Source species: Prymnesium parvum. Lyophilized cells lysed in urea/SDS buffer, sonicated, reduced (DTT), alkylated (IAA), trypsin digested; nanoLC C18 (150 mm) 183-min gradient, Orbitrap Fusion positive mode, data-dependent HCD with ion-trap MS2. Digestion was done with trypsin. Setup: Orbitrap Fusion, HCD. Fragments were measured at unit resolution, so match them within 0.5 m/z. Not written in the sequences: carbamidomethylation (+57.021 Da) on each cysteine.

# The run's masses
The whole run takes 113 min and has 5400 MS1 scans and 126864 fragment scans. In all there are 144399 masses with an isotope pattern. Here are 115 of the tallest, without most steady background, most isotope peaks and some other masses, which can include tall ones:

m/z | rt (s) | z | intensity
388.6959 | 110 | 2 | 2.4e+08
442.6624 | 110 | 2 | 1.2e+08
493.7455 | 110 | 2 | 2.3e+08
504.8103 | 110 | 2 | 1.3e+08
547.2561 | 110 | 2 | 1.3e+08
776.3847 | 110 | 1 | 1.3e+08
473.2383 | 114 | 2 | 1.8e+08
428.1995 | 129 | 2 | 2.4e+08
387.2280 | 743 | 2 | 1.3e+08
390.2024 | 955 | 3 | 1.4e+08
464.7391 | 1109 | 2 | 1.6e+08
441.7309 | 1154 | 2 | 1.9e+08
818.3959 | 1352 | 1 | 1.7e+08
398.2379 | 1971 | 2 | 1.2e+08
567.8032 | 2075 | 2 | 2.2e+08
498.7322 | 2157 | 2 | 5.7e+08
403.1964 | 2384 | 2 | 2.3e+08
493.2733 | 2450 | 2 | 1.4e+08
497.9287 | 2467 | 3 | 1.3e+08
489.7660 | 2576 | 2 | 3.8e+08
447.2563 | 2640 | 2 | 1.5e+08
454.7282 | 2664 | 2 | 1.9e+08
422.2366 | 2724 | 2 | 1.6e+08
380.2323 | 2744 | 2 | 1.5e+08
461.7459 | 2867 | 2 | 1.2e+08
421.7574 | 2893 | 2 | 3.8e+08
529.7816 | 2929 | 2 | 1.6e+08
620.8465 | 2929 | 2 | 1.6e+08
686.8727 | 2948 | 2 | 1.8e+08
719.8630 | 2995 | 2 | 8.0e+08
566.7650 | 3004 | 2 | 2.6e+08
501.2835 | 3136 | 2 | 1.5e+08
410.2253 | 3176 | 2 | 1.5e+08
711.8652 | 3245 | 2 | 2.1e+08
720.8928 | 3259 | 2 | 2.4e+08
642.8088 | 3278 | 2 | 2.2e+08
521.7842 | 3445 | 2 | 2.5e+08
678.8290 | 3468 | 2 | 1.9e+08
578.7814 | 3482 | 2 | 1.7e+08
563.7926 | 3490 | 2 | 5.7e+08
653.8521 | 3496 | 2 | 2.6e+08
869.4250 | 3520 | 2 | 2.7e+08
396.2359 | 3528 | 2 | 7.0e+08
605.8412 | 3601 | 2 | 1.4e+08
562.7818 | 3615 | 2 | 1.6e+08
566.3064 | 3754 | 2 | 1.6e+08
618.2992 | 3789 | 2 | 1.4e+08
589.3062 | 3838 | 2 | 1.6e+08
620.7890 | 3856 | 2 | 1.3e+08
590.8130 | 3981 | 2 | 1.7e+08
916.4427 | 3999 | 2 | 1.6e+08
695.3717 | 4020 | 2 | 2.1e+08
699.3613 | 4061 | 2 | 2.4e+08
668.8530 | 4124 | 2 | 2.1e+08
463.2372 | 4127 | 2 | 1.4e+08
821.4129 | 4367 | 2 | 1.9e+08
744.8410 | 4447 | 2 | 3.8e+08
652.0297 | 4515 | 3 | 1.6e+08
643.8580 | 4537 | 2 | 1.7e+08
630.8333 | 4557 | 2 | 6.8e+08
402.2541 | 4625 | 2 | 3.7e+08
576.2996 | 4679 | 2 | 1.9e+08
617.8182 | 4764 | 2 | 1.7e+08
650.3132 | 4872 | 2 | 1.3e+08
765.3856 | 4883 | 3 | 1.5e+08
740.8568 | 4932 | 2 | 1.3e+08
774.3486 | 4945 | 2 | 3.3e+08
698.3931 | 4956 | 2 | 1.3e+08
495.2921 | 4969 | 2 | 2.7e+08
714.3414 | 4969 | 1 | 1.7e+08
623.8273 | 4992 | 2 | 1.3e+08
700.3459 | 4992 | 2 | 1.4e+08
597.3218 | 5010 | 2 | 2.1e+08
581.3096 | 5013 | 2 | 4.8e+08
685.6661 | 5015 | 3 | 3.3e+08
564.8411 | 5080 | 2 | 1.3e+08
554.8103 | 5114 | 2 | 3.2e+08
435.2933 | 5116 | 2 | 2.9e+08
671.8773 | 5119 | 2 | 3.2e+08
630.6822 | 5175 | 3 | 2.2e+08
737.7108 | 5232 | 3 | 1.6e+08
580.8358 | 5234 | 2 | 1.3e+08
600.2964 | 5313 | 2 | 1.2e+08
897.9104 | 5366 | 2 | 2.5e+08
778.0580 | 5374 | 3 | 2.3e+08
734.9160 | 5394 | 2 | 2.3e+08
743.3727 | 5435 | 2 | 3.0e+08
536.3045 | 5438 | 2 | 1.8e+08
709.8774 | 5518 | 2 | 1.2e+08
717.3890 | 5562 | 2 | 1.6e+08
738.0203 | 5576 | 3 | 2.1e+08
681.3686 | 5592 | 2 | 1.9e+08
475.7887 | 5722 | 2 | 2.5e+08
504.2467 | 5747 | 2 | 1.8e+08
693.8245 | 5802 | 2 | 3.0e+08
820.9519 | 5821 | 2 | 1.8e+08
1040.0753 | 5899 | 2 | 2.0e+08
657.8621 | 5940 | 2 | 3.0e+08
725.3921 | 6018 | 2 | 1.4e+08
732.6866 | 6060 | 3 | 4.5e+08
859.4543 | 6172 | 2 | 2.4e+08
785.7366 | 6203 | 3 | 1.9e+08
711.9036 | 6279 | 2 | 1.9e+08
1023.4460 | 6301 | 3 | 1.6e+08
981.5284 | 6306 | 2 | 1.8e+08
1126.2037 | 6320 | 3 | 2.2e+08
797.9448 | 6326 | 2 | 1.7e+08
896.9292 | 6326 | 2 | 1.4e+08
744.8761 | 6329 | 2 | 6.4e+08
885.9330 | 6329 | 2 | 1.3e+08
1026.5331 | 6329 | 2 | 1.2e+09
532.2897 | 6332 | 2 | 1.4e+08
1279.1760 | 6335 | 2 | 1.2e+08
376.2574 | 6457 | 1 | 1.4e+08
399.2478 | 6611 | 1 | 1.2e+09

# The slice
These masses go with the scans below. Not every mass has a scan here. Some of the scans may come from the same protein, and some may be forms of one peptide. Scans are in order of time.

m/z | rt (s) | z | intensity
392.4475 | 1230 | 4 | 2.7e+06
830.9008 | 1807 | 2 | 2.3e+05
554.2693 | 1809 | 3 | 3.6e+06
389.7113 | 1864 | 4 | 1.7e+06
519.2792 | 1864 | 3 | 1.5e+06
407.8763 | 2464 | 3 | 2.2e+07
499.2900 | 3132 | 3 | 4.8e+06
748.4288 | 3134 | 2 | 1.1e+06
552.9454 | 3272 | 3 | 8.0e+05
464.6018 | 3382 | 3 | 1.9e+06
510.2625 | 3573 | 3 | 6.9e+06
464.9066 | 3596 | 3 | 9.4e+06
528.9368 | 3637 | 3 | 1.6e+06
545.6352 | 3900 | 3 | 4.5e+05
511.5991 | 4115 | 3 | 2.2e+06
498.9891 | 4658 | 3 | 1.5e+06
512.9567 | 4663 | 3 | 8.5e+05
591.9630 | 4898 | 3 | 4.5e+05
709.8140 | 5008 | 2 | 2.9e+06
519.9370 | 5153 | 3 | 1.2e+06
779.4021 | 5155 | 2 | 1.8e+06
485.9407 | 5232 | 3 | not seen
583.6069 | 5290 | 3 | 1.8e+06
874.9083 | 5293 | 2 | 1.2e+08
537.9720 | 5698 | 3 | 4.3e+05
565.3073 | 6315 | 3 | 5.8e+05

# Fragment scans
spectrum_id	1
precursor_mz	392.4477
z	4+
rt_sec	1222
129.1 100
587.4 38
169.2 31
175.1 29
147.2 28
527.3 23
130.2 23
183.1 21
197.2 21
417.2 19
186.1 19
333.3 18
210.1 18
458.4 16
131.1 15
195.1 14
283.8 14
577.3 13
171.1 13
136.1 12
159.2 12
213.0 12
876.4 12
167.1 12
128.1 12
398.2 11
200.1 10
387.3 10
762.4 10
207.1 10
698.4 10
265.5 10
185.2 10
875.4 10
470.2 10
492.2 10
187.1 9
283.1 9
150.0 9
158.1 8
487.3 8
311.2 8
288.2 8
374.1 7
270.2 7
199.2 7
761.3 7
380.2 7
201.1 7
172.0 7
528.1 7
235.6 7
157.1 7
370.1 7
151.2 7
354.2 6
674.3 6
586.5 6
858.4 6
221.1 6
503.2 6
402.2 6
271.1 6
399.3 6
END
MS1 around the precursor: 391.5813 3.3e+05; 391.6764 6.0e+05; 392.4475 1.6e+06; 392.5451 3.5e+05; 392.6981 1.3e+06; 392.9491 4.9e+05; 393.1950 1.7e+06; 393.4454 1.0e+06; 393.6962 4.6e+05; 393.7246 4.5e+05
Annotated peaks: none
Sequence: unassigned

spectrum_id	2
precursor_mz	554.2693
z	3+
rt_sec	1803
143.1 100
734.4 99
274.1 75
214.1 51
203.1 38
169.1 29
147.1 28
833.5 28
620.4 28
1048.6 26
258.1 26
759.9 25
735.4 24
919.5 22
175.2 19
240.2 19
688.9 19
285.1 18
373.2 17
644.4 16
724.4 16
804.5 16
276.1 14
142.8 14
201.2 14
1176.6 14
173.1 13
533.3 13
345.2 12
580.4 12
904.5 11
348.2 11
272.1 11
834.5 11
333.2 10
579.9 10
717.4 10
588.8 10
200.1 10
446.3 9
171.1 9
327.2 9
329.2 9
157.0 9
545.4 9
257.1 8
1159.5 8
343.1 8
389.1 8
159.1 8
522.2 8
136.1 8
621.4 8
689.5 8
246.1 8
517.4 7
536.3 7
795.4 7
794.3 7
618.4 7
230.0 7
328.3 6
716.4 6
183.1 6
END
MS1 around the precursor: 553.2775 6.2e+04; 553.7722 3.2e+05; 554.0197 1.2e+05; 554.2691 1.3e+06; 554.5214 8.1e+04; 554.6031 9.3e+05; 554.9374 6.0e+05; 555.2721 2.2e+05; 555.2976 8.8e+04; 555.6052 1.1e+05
Annotated peaks: 147.1 y1 +K, 276.1 y2 +E, 389.1 y3 +I, 517.4 y4 +K, 618.4 y5 +T, 689.5 y6 +A, 345.2 y6^2, 804.5 y7 +D, 919.5 y8 +D, 1048.6 y9 +E, 1176.6 y10 +Q, 588.8 y10^2, 688.9 y12^2 +AE, 759.9 y14^2 +AA, 795.4 y15^2 +A, 143.1 b2 +AA, 214.1 b3 +A, 285.1 b4 +A, 522.2 b11^2, 258.1 y2-18, 579.9 y10-18^2, 644.4 y11-18^2, 724.4 y13^2 or b8-18
Sequence: AAAAAEQEDDATKIEK
Conf.: confident, 99%
Protein: E1 ubiquitin-activating enzyme (AB1Y20_007179, A0AB34IWQ4)

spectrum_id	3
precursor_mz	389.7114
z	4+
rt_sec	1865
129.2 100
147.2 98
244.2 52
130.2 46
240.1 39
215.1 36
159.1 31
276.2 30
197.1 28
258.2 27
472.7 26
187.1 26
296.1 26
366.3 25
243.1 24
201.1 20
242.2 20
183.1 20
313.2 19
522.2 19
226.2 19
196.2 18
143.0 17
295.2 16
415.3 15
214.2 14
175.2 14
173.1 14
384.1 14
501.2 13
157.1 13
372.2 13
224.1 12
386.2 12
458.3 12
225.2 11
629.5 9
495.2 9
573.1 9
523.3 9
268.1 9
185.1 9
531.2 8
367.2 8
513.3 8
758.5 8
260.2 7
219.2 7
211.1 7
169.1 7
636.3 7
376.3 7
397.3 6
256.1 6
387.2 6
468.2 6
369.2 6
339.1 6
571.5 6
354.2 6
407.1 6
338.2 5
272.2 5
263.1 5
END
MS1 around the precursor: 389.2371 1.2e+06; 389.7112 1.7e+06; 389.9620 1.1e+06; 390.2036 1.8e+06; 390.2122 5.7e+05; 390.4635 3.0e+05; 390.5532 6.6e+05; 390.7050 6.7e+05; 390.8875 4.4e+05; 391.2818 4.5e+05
Annotated peaks: 147.2 y1 +K, 244.2 y2 +P, 372.2 y3 +K, 501.2 y4 +E, 629.5 y5 +K, 758.5 y6 +E, 472.7 y8^2 +DA, 522.2 y9^2 +V, 242.2 b2 +QL, 313.2 b3 +A, 384.1 b4 +A, 513.3 b5 +E, 129.2 y1-18, 226.2 y2-18, 224.1 b2-18, 295.2 b3-18, 296.1 b3-17, 366.3 b4-18, 495.2 b5-18, 214.2 a2, 415.3 y7^2 or y11^3, 367.2 b4-18 isotope
Sequence: QLAAEVDAEKEKPK
Conf.: confident, 99%
Protein: PDZ domain-containing protein (AB1Y20_020239, A0AB34JUI5)

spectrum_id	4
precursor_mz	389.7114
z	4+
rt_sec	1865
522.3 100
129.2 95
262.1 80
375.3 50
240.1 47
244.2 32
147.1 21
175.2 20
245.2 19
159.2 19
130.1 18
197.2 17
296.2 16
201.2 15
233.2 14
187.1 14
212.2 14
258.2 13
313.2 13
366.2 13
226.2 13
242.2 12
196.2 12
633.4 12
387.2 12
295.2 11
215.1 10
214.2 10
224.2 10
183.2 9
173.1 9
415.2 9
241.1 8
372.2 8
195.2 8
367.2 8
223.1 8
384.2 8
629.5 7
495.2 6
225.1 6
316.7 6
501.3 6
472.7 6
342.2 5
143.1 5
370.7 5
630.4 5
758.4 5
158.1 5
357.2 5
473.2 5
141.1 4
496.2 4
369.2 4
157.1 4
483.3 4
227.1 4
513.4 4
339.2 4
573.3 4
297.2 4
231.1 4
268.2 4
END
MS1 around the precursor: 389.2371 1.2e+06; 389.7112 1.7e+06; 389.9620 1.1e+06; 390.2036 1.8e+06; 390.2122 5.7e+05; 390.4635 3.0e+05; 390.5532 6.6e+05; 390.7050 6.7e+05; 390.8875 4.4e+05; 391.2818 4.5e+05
Same precursor as scan 3 and at about the same time. The peaks in common include scan 3's y1, y2, y3, y4, y5, y6, y8^2 and y9^2.
Annotated peaks: 147.1 y1 +K, 244.2 y2 +P, 372.2 y3 +K, 501.3 y4 +E, 629.5 y5 +K, 758.4 y6 +E, 472.7 y8^2 +DA, 522.3 y9^2 +V, 242.2 b2 +QL, 313.2 b3 +A, 384.2 b4 +A, 129.2 y1-18, 226.2 y2-18, 483.3 y4-18, 224.2 b2-18, 295.2 b3-18, 296.2 b3-17, 366.2 b4-18, 495.2 b5-18, 214.2 a2, 415.2 y7^2 or y11^3
Sequence: QLAAEVDAEKEKPK
Conf.: confident, 99%
Protein: PDZ domain-containing protein (AB1Y20_020239, A0AB34JUI5)

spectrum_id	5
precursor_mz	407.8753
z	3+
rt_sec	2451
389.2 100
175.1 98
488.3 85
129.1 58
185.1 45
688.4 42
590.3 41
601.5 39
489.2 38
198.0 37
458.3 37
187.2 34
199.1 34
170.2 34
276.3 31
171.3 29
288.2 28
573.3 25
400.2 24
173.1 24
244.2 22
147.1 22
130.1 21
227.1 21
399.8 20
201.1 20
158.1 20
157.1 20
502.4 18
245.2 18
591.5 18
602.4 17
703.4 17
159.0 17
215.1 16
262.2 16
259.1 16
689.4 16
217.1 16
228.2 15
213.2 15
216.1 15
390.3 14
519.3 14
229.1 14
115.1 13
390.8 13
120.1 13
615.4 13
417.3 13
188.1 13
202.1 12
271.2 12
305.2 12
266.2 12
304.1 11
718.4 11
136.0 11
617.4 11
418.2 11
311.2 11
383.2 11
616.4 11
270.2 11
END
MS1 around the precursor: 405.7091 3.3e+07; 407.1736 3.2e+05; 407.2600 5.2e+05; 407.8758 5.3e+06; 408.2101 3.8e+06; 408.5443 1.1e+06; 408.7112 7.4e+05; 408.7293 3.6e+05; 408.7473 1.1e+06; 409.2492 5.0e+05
Annotated peaks: none
Sequence: unassigned

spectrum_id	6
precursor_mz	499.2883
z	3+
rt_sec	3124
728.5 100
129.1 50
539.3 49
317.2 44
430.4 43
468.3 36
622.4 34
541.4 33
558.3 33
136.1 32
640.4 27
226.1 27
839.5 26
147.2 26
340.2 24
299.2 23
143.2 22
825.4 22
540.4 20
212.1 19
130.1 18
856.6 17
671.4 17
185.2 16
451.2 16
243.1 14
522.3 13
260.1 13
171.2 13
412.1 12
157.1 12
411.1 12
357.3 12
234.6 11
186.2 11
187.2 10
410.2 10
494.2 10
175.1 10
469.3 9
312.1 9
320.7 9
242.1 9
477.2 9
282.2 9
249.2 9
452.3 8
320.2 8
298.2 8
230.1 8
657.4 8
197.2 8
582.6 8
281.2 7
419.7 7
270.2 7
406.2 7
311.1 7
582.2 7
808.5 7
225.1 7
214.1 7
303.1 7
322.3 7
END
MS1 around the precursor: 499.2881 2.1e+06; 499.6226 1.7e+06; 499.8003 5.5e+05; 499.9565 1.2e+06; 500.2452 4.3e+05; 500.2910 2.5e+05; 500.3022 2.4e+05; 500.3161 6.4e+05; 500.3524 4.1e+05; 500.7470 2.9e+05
Annotated peaks: 147.2 y1 +K, 260.1 y2 +L, 317.2 y3 +G, 430.4 y4 +L, 558.3 y5 +Q, 671.4 y6 +L, 728.5 y7 +G, 856.6 y8 +Q, 226.1 b2 +KP, 340.2 b3 +N, 468.3 b4 +Q, 539.3 b5 +A, 270.2 b5^2, 640.4 b6 +T, 320.7 b6^2, 825.4 b8 +QG, 129.1 y1-18, 243.1 y2-17, 299.2 y3-18, 541.4 y5-17, 839.5 y8-17, 322.3 b3-18, 451.2 b4-17, 522.3 b5-17, 622.4 b6-18, 808.5 b8-17, 469.3 b4 isotope
Sequence: KPNQATQGLQLGLK
Conf.: confident, 99%
Protein: PDZ domain-containing protein (AB1Y20_020239, A0AB34JUI5)

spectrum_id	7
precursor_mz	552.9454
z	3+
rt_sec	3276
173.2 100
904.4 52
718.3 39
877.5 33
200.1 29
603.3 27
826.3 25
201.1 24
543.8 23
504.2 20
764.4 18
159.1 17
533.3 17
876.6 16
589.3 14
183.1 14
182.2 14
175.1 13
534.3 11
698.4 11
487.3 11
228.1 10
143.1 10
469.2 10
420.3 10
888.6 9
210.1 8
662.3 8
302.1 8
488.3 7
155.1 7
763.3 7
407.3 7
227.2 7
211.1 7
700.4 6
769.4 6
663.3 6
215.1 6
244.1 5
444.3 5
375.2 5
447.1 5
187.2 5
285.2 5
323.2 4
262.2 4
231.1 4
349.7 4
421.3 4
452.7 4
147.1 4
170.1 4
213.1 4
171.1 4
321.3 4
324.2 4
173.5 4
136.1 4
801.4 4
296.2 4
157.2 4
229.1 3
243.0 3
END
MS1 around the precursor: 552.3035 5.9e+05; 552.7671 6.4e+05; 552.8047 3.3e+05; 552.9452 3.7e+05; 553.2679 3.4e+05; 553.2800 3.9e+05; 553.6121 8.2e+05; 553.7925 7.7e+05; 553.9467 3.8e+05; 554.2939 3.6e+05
Annotated peaks: 175.1 y1 +R, 375.2 y3 +AE, 589.3 y5 +TL, 718.3 y6 +E, 888.6 y8 +GL, 487.3 b5, 321.3 b7^2 +PG, 698.4 b8 +G, 349.7 b8^2, 769.4 b9 +A, 826.3 b10 +G, 700.4 y6-18, 469.2 b5-18
Sequence: RGEGSPGGAGLETLAER
Conf.: confident, 99%
Protein: Cation efflux protein transmembrane domain-containing protein (AB1Y20_011695, A0AB34IIX2)

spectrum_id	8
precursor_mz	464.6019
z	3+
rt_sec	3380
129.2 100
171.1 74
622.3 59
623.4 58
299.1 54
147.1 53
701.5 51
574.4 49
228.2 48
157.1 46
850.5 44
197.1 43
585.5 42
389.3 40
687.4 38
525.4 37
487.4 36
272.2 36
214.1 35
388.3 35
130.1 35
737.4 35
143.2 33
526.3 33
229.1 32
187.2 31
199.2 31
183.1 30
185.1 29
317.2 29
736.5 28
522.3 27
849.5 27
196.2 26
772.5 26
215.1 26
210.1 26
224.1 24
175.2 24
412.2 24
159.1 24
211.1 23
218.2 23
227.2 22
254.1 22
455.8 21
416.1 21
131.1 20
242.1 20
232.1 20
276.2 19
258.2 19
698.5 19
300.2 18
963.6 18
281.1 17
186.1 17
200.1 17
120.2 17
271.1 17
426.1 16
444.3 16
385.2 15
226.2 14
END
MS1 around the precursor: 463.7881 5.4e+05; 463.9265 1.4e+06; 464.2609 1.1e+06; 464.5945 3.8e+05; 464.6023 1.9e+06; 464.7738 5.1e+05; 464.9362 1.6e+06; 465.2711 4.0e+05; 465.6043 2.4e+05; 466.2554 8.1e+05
Annotated peaks: 147.1 y1 +K, 218.2 y2 +A, 388.3 y4 +GI, 525.4 y5 +H, 622.3 y6 +P, 736.5 y7 +N, 849.5 y8 +I, 171.1 b2 +IG, 272.2 b3 +T, 129.2 y1-18, 254.1 b3-18, 412.2 b5-18, 522.3 b11-18^2, 143.2 a2
Sequence: IGTSAIINPHGIAK
Conf.: confident, 99%
Protein: Uncharacterized protein (AB1Y20_010186, A0AB34K6F2)

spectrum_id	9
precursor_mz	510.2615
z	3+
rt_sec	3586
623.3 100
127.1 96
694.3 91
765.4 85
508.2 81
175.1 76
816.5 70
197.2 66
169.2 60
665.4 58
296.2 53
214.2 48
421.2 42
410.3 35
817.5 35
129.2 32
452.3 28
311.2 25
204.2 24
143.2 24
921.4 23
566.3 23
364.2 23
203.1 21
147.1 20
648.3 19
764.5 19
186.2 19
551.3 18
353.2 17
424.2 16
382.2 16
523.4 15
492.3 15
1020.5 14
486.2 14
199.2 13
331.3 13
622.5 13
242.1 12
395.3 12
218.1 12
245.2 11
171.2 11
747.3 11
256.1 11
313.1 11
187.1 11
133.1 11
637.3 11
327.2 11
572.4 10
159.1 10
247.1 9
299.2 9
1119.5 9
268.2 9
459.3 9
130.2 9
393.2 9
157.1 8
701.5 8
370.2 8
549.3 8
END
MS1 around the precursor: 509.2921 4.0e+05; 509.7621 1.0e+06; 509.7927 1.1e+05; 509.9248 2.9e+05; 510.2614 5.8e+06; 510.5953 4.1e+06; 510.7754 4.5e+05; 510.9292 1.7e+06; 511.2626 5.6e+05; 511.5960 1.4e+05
Annotated peaks: 147.1 y1 +K, 204.2 y2 +G, 364.2 y3 +C, 421.2 y4 +G, 508.2 y5 +S, 623.3 y6 +D, 694.3 y7 +A, 765.4 y8 +A, 921.4 y10 +GV, 1020.5 y11 +V, 1119.5 y12 +V, 214.2 b2 +VN, 311.2 b3 +P, 410.3 b4 +V, 665.4 b7 +VVG, 764.5 b8 +V, 129.2 y1-18, 452.3 y10-18^2, 551.3 y12-18^2, 393.2 b4-17, 382.2 a4, 186.2 a2 or y2-18
Sequence: VNPVVVGVAADSGCGK
Conf.: confident, 99%
Protein: Phosphoribulokinase, chloroplastic (PRK, Q24LS8)

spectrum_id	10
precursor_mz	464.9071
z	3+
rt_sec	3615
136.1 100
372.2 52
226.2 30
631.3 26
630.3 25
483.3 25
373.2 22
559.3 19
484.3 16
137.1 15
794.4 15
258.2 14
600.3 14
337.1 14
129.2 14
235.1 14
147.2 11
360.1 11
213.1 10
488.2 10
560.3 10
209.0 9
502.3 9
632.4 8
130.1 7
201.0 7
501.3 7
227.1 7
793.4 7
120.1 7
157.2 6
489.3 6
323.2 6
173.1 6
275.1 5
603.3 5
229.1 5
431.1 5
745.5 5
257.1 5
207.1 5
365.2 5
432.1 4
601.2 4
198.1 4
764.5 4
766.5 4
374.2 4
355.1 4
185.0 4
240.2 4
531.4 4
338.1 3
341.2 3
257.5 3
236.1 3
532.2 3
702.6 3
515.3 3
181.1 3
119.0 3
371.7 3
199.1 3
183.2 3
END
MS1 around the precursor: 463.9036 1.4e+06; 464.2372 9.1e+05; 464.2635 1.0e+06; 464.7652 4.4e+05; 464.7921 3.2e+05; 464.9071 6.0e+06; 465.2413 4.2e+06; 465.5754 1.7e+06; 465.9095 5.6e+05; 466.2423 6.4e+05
Annotated peaks: 147.2 y1 +K, 275.1 y2 +Q, 372.2 y3 +P, 501.3 y4 +E, 600.3 y5 +V, 226.2 b2 +KP, 341.2 b3 +D, 488.2 b4 +F, 559.3 b5 +A, 630.3 b6 +A, 793.4 b7 +Y, 258.2 y2-17, 483.3 y4-18, 209.0 b2-17, 323.2 b3-18, 502.3 b9-18^2, 198.1 a2, 120.1 Imm-F, 136.1 Imm-Y, 601.2 y5 isotope
Sequence: KPDFAAYVEPQK
Conf.: confident, 99%
Protein: Phosphoribulokinase, chloroplastic (PRK, Q24LS8)

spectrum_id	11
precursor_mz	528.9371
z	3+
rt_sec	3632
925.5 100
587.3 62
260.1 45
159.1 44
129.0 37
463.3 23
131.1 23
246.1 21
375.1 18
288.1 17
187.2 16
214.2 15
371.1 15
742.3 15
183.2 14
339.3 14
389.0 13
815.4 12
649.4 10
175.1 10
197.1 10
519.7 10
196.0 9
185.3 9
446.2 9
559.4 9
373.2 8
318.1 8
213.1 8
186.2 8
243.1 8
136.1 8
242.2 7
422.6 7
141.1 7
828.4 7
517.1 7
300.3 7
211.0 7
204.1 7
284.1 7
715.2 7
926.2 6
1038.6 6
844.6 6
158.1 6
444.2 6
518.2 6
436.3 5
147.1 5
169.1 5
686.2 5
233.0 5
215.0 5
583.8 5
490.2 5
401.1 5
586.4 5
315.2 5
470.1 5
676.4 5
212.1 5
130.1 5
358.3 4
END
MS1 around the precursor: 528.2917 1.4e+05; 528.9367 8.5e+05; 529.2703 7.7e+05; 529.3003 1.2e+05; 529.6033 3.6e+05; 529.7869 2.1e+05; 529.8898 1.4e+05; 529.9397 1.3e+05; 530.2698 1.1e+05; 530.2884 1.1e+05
Annotated peaks: 175.1 y1 +R, 246.1 y2 +A, 375.1 y3 +E, 490.2 y4 +D, 587.3 y5 +P, 828.4 y7 +LK, 925.5 y8 +P, 463.3 y8^2, 1038.6 y9 +I, 519.7 y9^2, 583.8 y10^2 +Q, 649.4 y11^2 +M, 742.3 y13^2 +GE, 159.1 b2 +TG, 288.1 b3 +E, 158.1 y1-17, 141.1 b2-18, 401.1 b4-18, 131.1 a2, 260.1 a3
Sequence: TGEMQIPLKPDEAR
Conf.: confident, 99%
Protein: Myosin motor domain-containing protein (AB1Y20_021352, A0AB34JKD2)

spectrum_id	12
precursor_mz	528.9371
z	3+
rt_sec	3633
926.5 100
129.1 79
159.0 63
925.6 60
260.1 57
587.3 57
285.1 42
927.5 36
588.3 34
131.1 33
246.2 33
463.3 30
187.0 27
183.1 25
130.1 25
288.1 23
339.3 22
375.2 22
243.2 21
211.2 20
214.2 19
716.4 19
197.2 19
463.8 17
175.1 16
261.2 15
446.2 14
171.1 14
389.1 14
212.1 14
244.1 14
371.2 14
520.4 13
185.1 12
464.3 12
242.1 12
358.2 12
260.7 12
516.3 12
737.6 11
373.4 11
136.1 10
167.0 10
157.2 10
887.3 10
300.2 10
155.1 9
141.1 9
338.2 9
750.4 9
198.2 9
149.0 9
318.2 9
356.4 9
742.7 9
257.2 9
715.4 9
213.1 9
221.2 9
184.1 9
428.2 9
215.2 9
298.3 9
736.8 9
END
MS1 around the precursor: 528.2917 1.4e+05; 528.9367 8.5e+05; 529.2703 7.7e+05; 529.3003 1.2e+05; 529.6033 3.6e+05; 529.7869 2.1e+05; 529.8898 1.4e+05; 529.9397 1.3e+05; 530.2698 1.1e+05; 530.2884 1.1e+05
The same precursor as scan 11 and at about the same time. The peaks in common include that scan's b3, y1, y2, y3, y5, y8, y8^2 and y13^2.
Annotated peaks: 175.1 y1 +R, 246.2 y2 +A, 375.2 y3 +E, 587.3 y5 +PD, 715.4 y6 +K, 925.6 y8 +PL, 463.3 y8^2, 742.7 y13^2, 159.0 b2 +TG, 288.1 b3 +E, 157.2 y1-18, 141.1 b2-18, 131.1 a2, 260.1 a3, 358.2 y3-17 or y6^2
Sequence: TGEMQIPLKPDEAR
Conf.: confident, 99%
Protein: Myosin motor domain-containing protein (AB1Y20_021352, A0AB34JKD2)

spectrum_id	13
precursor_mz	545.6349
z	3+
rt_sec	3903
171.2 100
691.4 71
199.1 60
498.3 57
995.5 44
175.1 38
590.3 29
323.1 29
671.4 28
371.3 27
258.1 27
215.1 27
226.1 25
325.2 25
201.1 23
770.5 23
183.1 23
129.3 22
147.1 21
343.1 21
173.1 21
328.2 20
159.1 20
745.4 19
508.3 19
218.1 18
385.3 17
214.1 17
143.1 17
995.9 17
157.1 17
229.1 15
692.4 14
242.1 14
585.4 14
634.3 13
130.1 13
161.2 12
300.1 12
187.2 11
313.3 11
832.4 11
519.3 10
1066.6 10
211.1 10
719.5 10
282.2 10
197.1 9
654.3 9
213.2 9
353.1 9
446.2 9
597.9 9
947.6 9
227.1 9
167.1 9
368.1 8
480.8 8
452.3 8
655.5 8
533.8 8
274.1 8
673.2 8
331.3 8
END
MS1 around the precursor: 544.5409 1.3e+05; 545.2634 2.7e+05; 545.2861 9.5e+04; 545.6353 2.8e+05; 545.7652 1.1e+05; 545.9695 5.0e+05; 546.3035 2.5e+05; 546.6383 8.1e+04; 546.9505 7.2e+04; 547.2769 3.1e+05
Annotated peaks: 175.1 y1 +R, 274.1 y2 +V, 371.3 y3 +P, 508.3 y4 +H, 671.4 y5 +Y, 770.5 y6 +V, 995.5 y8 +PQ, 1066.6 y9 +A, 533.8 y9^2, 597.9 y11^2 +GA, 199.1 b2 +VV, 328.2 b3 +E, 157.1 y1-18, 171.2 a2, 300.1 a3, 498.3 b5 or y8^2, 654.3 y12^2 or y5-17
Sequence: VVELGAAPQVYHPVR
Conf.: confident, 99%
Protein: EGF-like domain-containing protein (AB1Y20_006459, A0AB34J1P9)

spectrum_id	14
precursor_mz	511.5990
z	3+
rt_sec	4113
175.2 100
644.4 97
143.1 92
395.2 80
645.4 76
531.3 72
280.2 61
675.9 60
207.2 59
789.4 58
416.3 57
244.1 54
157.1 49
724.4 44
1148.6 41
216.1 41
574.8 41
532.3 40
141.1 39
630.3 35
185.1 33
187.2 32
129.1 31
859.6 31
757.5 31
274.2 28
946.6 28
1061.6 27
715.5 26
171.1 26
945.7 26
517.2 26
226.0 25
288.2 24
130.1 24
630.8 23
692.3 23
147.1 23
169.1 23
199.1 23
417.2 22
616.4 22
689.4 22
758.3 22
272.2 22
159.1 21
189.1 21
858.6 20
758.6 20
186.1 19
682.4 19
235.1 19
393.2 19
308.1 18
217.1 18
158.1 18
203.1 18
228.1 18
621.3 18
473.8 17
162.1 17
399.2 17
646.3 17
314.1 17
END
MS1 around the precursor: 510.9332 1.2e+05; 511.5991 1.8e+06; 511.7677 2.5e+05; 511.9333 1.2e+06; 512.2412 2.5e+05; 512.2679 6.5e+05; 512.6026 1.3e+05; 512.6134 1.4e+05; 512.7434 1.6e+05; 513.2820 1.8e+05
Annotated peaks: 175.2 y1 +R, 288.2 y2 +L, 416.3 y3 +K, 531.3 y4 +D, 644.4 y5 +L, 757.5 y6 +I, 858.6 y7 +T, 945.7 y8 +S, 473.8 y8^2, 574.8 y10^2 +SD, 143.1 b2 +AA, 157.1 y1-18, 417.2 y3 isotope
Sequence: AANESDSTILDKLR
Conf.: confident, 99%
Protein: E1 ubiquitin-activating enzyme (AB1Y20_007179, A0AB34IWQ4)

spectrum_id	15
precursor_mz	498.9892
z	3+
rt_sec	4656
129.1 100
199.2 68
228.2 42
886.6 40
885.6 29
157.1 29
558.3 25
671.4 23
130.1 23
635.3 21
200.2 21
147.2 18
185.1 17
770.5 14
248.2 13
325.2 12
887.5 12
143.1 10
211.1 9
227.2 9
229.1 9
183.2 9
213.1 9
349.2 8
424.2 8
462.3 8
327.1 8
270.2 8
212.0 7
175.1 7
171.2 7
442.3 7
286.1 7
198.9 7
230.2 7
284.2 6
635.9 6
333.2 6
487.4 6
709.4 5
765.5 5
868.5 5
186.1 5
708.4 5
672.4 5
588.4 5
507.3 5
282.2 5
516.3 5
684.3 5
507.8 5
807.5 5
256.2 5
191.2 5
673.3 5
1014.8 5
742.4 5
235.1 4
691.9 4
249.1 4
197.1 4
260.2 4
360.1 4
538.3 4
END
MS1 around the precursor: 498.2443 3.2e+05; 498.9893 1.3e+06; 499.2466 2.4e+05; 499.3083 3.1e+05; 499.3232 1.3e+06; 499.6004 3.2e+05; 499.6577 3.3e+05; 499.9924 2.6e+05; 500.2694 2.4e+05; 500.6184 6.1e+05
Annotated peaks: 147.2 y1 +K, 248.2 y2 +T, 349.2 y3 +T, 175.1 y3^2, 462.3 y4 +L, 885.6 y8, 507.3 y9^2 +K, 635.3 y12^2 +GVV, 227.2 b2 +II, 284.2 b3 +G, 129.1 y1-18, 770.5 y7-18, 868.5 y8-17, 199.2 a2, 256.2 a3
Sequence: IIGVVKPNLVLTTK
Conf.: confident, 99%
Protein: Uncharacterized protein (AB1Y20_001099, A0AB34KAA6)

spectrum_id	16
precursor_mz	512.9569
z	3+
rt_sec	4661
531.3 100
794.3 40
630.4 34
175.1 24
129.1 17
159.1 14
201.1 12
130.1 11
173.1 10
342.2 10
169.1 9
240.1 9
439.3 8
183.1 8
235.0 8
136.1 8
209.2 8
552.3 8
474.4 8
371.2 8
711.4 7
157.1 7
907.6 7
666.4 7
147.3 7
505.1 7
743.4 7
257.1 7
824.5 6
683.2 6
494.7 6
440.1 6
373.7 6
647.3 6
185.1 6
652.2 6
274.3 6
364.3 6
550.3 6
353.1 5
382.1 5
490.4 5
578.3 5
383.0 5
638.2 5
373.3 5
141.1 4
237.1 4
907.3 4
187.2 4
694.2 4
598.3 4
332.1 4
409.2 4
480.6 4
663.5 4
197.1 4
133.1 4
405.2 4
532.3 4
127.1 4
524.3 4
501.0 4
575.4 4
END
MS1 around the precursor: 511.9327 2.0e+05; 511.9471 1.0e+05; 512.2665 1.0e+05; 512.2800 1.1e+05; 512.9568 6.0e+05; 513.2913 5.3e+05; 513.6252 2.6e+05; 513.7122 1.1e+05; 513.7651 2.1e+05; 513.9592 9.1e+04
Annotated peaks: 175.1 y1 +R, 274.3 y2 +V, 373.3 y3 +V, 474.4 y4 +T, 531.3 y5 +G, 630.4 y6 +V, 743.4 y7 +L, 382.1 b3 +FPH, 552.3 b5 +VA, 666.4 b7 +GG, 794.3 b8 +Q, 907.6 b9 +L, 157.1 y1-18
Sequence: FPHVAGGQLVGTVVR
Conf.: confident, 99%
Protein: Uncharacterized protein (AB1Y20_001099, A0AB34KAA6)

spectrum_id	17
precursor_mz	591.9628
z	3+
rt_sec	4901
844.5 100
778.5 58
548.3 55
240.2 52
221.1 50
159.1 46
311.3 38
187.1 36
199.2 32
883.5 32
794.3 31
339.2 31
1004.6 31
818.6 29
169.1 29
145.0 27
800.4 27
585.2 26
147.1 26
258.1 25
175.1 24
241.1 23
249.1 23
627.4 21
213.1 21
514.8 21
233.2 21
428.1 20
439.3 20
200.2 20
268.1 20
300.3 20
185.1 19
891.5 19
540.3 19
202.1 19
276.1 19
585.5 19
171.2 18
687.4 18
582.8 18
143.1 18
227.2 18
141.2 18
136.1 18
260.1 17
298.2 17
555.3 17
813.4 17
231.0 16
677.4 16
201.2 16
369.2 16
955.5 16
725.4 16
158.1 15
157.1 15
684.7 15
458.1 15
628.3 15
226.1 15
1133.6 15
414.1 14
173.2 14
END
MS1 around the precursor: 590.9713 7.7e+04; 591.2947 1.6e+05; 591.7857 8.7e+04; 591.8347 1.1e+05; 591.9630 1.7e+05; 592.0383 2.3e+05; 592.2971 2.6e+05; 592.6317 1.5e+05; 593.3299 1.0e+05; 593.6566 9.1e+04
Annotated peaks: 175.1 y1 +R, 226.1 y3^2 +YL, 548.3 y4 +P, 677.4 y5 +E, 778.5 y6 +T, 891.5 y7 +L, 1004.6 y8 +L, 1133.6 y9 +E, 794.3 y13^2, 187.1 b2 +DA, 883.5 b8, 800.4 b14^2, 158.1 y1-17, 169.1 b2-18, 268.1 b3-18, 540.3 b10-18^2, 159.1 a2, 258.1 a3, 339.2 b4-18 or y5^2, 136.1 Imm-Y
Sequence: DAVAM[Oxidation]HELLTEPYLR
Conf.: confident, 99%
Protein: Uncharacterized protein (AB1Y20_001099, A0AB34KAA6)

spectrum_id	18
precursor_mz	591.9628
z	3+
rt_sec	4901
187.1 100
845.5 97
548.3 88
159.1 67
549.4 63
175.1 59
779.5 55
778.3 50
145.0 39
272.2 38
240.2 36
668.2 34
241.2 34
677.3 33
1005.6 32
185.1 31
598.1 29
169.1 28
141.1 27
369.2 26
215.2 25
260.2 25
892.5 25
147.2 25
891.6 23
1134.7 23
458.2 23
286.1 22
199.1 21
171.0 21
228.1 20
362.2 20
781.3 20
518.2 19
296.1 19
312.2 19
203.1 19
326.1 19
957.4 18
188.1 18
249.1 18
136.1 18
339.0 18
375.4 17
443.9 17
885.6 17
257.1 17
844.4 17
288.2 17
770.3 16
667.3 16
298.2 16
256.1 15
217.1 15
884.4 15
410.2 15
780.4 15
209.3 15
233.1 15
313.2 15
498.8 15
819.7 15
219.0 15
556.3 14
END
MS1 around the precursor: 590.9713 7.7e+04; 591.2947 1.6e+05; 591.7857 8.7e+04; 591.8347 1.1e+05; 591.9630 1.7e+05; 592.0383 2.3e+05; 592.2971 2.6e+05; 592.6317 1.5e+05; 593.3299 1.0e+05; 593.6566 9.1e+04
Same precursor as scan 17 and at about the same time. Shared peaks include scan 17's b2, y1, y4, y5, y6 and y7.
Annotated peaks: 175.1 y1 +R, 288.2 y2 +L, 548.3 y4 +PY, 677.3 y5 +E, 778.3 y6 +T, 891.6 y7 +L, 187.1 b2 +DA, 286.1 b3 +V, 770.3 b7, 498.8 b9^2 +LL, 169.1 b2-18, 159.1 a2, 136.1 Imm-Y
Sequence: DAVAM[Oxidation]HELLTEPYLR
Conf.: confident, 99%
Protein: Uncharacterized protein (AB1Y20_001099, A0AB34KAA6)

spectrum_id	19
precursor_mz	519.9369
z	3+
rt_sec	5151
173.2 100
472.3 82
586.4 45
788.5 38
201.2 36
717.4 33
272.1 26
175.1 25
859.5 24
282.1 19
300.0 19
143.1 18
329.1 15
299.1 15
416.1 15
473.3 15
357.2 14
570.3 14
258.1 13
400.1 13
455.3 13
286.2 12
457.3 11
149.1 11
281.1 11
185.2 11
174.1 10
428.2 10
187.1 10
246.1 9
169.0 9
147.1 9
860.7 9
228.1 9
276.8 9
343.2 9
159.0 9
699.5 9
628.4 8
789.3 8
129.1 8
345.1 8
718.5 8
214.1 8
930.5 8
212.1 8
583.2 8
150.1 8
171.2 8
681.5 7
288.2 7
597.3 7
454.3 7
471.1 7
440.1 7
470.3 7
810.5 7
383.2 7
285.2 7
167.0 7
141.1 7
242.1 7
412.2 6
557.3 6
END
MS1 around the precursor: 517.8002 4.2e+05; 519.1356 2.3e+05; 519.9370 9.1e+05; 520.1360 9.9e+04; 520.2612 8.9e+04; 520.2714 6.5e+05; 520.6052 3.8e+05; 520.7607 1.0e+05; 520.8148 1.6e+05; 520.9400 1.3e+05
Annotated peaks: 175.1 y1 +R, 288.2 y2 +L, 472.3 y4 +PS, 586.4 y5 +N, 717.4 y6 +M, 788.5 y7 +A, 859.5 y8 +A, 930.5 y9 +A, 201.2 b2 +SL, 272.1 b3 +A, 343.2 b4 +A, 557.3 b6 +VD, 628.4 b7 +A, 454.3 y4-18, 455.3 y4-17, 681.5 b8-18, 412.2 b10-18^2, 173.2 a2, 699.5 b8 or y6-18, 473.3 y4 isotope, 718.5 y6 isotope, 789.3 y7 isotope, 860.7 y8 isotope
Sequence: SLAAVDAAAAMNPSLR
Conf.: confident, 99%
Protein: E1 ubiquitin-activating enzyme (AB1Y20_007179, A0AB34IWQ4)

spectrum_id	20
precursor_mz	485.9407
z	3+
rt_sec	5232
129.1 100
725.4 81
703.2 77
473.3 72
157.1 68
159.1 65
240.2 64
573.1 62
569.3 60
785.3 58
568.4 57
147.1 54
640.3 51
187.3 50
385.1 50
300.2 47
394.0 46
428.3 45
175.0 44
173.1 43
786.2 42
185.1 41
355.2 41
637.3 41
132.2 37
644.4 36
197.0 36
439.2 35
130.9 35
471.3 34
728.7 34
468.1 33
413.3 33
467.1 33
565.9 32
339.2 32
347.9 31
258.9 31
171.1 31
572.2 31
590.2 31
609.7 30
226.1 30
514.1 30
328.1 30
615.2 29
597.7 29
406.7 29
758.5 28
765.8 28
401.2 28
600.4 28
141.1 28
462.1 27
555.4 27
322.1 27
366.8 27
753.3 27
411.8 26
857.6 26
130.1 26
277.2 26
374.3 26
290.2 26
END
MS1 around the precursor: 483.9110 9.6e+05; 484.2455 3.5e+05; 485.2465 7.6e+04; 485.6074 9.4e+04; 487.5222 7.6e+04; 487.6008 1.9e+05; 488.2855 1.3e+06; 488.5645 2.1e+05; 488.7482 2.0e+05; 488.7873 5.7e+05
Annotated peaks: 147.1 y1 +K, 462.1 y4 +DAE, 590.2 y5 +Q, 703.2 y6 +I, 385.1 b3 +DRL, 569.3 b5 +AL, 640.3 b6 +A, 753.3 b7 +I, 555.4 b10^2 +IQD, 129.1 y1-18
Sequence: DRLALAIIQDAEK
Conf.: fairly confident, 90%

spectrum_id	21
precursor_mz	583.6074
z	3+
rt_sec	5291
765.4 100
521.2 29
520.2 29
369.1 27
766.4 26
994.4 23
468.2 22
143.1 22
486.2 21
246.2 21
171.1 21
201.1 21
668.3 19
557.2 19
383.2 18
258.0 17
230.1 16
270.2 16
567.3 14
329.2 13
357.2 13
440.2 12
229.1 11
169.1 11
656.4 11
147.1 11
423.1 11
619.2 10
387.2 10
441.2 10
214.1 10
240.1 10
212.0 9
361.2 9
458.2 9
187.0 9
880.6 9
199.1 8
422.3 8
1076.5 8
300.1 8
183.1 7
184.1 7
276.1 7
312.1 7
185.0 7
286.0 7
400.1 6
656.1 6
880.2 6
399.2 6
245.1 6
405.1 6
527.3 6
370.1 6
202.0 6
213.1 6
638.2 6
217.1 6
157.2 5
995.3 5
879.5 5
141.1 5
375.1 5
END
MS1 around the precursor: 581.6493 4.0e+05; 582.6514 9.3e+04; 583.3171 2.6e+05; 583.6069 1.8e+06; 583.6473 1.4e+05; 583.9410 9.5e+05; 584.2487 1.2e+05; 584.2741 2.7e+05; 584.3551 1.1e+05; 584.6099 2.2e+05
Annotated peaks: 147.1 y1 +K, 246.2 y2 +V, 361.2 y3 +D, 521.2 y4 +C, 668.3 y5 +F, 765.4 y6 +P, 383.2 y6^2, 994.4 y8 +ND, 187.0 b2 +EG, 258.0 b3 +A, 387.2 b4 +E, 486.2 b5 +V, 656.4 b7 +VA, 1076.5 y9-17, 169.1 b2-18, 240.1 b3-18, 468.2 b5-18, 567.3 b6-18, 230.1 a3, 369.1 b4-18 or b8-18^2, 766.4 y6 isotope, 995.3 y8 isotope
Sequence: EGAEVVAVNDPFCDVK
Conf.: confident, 99%
Protein: Glyceraldehyde-3-phosphate dehydrogenase (AB1Y20_022089, A0AB34JHZ5)

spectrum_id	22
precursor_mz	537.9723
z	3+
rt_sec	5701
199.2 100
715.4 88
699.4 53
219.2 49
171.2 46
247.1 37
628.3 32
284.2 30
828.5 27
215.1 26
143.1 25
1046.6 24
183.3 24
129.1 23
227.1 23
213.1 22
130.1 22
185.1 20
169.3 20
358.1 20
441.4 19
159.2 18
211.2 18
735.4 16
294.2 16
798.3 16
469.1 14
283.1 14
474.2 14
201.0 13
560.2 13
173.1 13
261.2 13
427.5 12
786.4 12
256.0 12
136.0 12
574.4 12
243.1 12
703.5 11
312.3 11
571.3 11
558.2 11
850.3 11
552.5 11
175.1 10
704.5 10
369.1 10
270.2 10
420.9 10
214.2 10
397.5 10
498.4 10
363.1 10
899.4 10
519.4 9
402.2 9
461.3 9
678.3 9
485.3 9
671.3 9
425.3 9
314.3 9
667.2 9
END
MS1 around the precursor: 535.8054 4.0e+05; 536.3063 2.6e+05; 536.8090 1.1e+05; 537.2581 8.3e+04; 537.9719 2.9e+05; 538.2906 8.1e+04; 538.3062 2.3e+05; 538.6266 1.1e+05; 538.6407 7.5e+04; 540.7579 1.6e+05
Annotated peaks: 284.2 y2 +HK, 571.3 y5 +SSL, 628.3 y6 +G, 699.4 y7 +A, 899.4 y9 +TV, 1046.6 y10 +F, 129.1 y1-18, 199.2 a2, 425.3 a4
Sequence: LLEPLFTVAGSSLHK
Conf.: confident, 99%
Protein: C3H1-type domain-containing protein (AB1Y20_005488, A0AB34J6P6)

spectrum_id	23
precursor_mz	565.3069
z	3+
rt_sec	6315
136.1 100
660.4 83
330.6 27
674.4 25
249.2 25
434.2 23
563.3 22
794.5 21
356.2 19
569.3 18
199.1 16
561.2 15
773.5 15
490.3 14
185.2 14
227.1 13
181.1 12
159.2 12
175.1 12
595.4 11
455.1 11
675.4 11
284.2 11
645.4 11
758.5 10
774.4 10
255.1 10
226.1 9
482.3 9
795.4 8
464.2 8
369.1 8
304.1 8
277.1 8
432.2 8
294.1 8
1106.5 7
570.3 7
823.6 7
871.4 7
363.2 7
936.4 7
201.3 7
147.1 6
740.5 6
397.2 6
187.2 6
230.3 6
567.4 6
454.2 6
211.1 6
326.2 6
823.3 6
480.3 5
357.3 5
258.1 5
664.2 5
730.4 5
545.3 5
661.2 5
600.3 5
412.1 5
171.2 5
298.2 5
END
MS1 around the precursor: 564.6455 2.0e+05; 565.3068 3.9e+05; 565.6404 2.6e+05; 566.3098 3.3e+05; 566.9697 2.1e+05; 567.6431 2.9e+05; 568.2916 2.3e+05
Annotated peaks: 175.1 y1 +R, 363.2 y3 +TS, 434.2 y4 +A, 563.3 y5 +E, 660.4 y6 +P, 330.6 y6^2, 823.3 y7 +Y, 412.1 y7^2, 936.4 y8 +L, 1106.5 y10 +GL, 277.1 b2 +LY, 645.4 b6, 758.5 b7 +L, 871.4 b8 +L, 356.2 b3-18, 249.2 a2, 136.1 Imm-Y, 357.3 b3-18 isotope, 661.2 y6 isotope
Sequence: LYPTIGLLYPEATSR
Conf.: confident, 99%
Protein: V-type proton ATPase subunit (AB1Y20_019006, A0AB34JRY3)

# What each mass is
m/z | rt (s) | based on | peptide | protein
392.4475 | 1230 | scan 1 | unlabelled | -
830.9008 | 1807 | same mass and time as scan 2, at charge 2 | AAAAAEQEDDATKIEK | E1 ubiquitin-activating enzyme (A0AB34IWQ4)
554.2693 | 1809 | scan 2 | AAAAAEQEDDATKIEK | E1 ubiquitin-activating enzyme (A0AB34IWQ4)
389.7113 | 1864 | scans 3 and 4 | QLAAEVDAEKEKPK | PDZ domain-containing protein (A0AB34JUI5)
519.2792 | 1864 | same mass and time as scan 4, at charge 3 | QLAAEVDAEKEKPK | PDZ domain-containing protein (A0AB34JUI5)
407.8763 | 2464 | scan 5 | unlabelled | -
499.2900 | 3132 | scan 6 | KPNQATQGLQLGLK | PDZ domain-containing protein (A0AB34JUI5)
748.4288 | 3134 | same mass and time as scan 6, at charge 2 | KPNQATQGLQLGLK | PDZ domain-containing protein (A0AB34JUI5)
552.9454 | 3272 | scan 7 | RGEGSPGGAGLETLAER | Cation efflux protein transmembrane domain-containing protein (A0AB34IIX2)
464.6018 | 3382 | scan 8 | IGTSAIINPHGIAK | Uncharacterized protein (A0AB34K6F2)
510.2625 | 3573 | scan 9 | VNPVVVGVAADSGCGK | PRK
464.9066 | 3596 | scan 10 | KPDFAAYVEPQK | PRK
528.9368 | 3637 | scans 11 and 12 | TGEMQIPLKPDEAR | Myosin motor domain-containing protein (A0AB34JKD2)
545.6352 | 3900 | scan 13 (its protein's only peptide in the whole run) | VVELGAAPQVYHPVR | EGF-like domain-containing protein (A0AB34J1P9) (rests on one peptide)
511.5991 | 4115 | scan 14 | AANESDSTILDKLR | E1 ubiquitin-activating enzyme (A0AB34IWQ4)
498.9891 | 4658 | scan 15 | IIGVVKPNLVLTTK | Uncharacterized protein (A0AB34KAA6)
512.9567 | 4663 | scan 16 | FPHVAGGQLVGTVVR | Uncharacterized protein (A0AB34KAA6)
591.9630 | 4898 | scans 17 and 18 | DAVAM[Oxidation]HELLTEPYLR | Uncharacterized protein (A0AB34KAA6)
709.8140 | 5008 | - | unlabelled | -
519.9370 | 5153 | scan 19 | SLAAVDAAAAMNPSLR | E1 ubiquitin-activating enzyme (A0AB34IWQ4)
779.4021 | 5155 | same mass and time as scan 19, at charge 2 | SLAAVDAAAAMNPSLR | E1 ubiquitin-activating enzyme (A0AB34IWQ4)
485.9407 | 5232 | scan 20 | DRLALAIIQDAEK | -
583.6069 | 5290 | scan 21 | EGAEVVAVNDPFCDVK | Glyceraldehyde-3-phosphate dehydrogenase (A0AB34JHZ5)
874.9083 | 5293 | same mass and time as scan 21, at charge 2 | EGAEVVAVNDPFCDVK | Glyceraldehyde-3-phosphate dehydrogenase (A0AB34JHZ5)
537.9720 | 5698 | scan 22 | LLEPLFTVAGSSLHK | C3H1-type domain-containing protein (A0AB34J6P6)
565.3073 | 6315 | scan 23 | LYPTIGLLYPEATSR | V-type proton ATPase subunit (A0AB34JRY3)

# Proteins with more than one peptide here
- Scans 2, 14 and 19: 3 peptides of E1 ubiquitin-activating enzyme (AB1Y20_007179, A0AB34IWQ4). These scans cover residues 527-542, 677-690 and 838-853 of its 1103 residues.
- Scans 3, 4 and 6: 2 peptides of PDZ domain-containing protein (AB1Y20_020239, A0AB34JUI5). These scans cover residues 70-83 and 187-200 of its 205 residues.
- Scans 9 and 10: 2 peptides of Phosphoribulokinase, chloroplastic (PRK, Q24LS8). These scans cover residues 34-49 and 214-225 of its 373 residues.
- Scans 15, 16, 17 and 18: 3 peptides of Uncharacterized protein (AB1Y20_001099, A0AB34KAA6). These scans cover residues 405-419, 904-917 and 1845-1859 of its 2120 residues.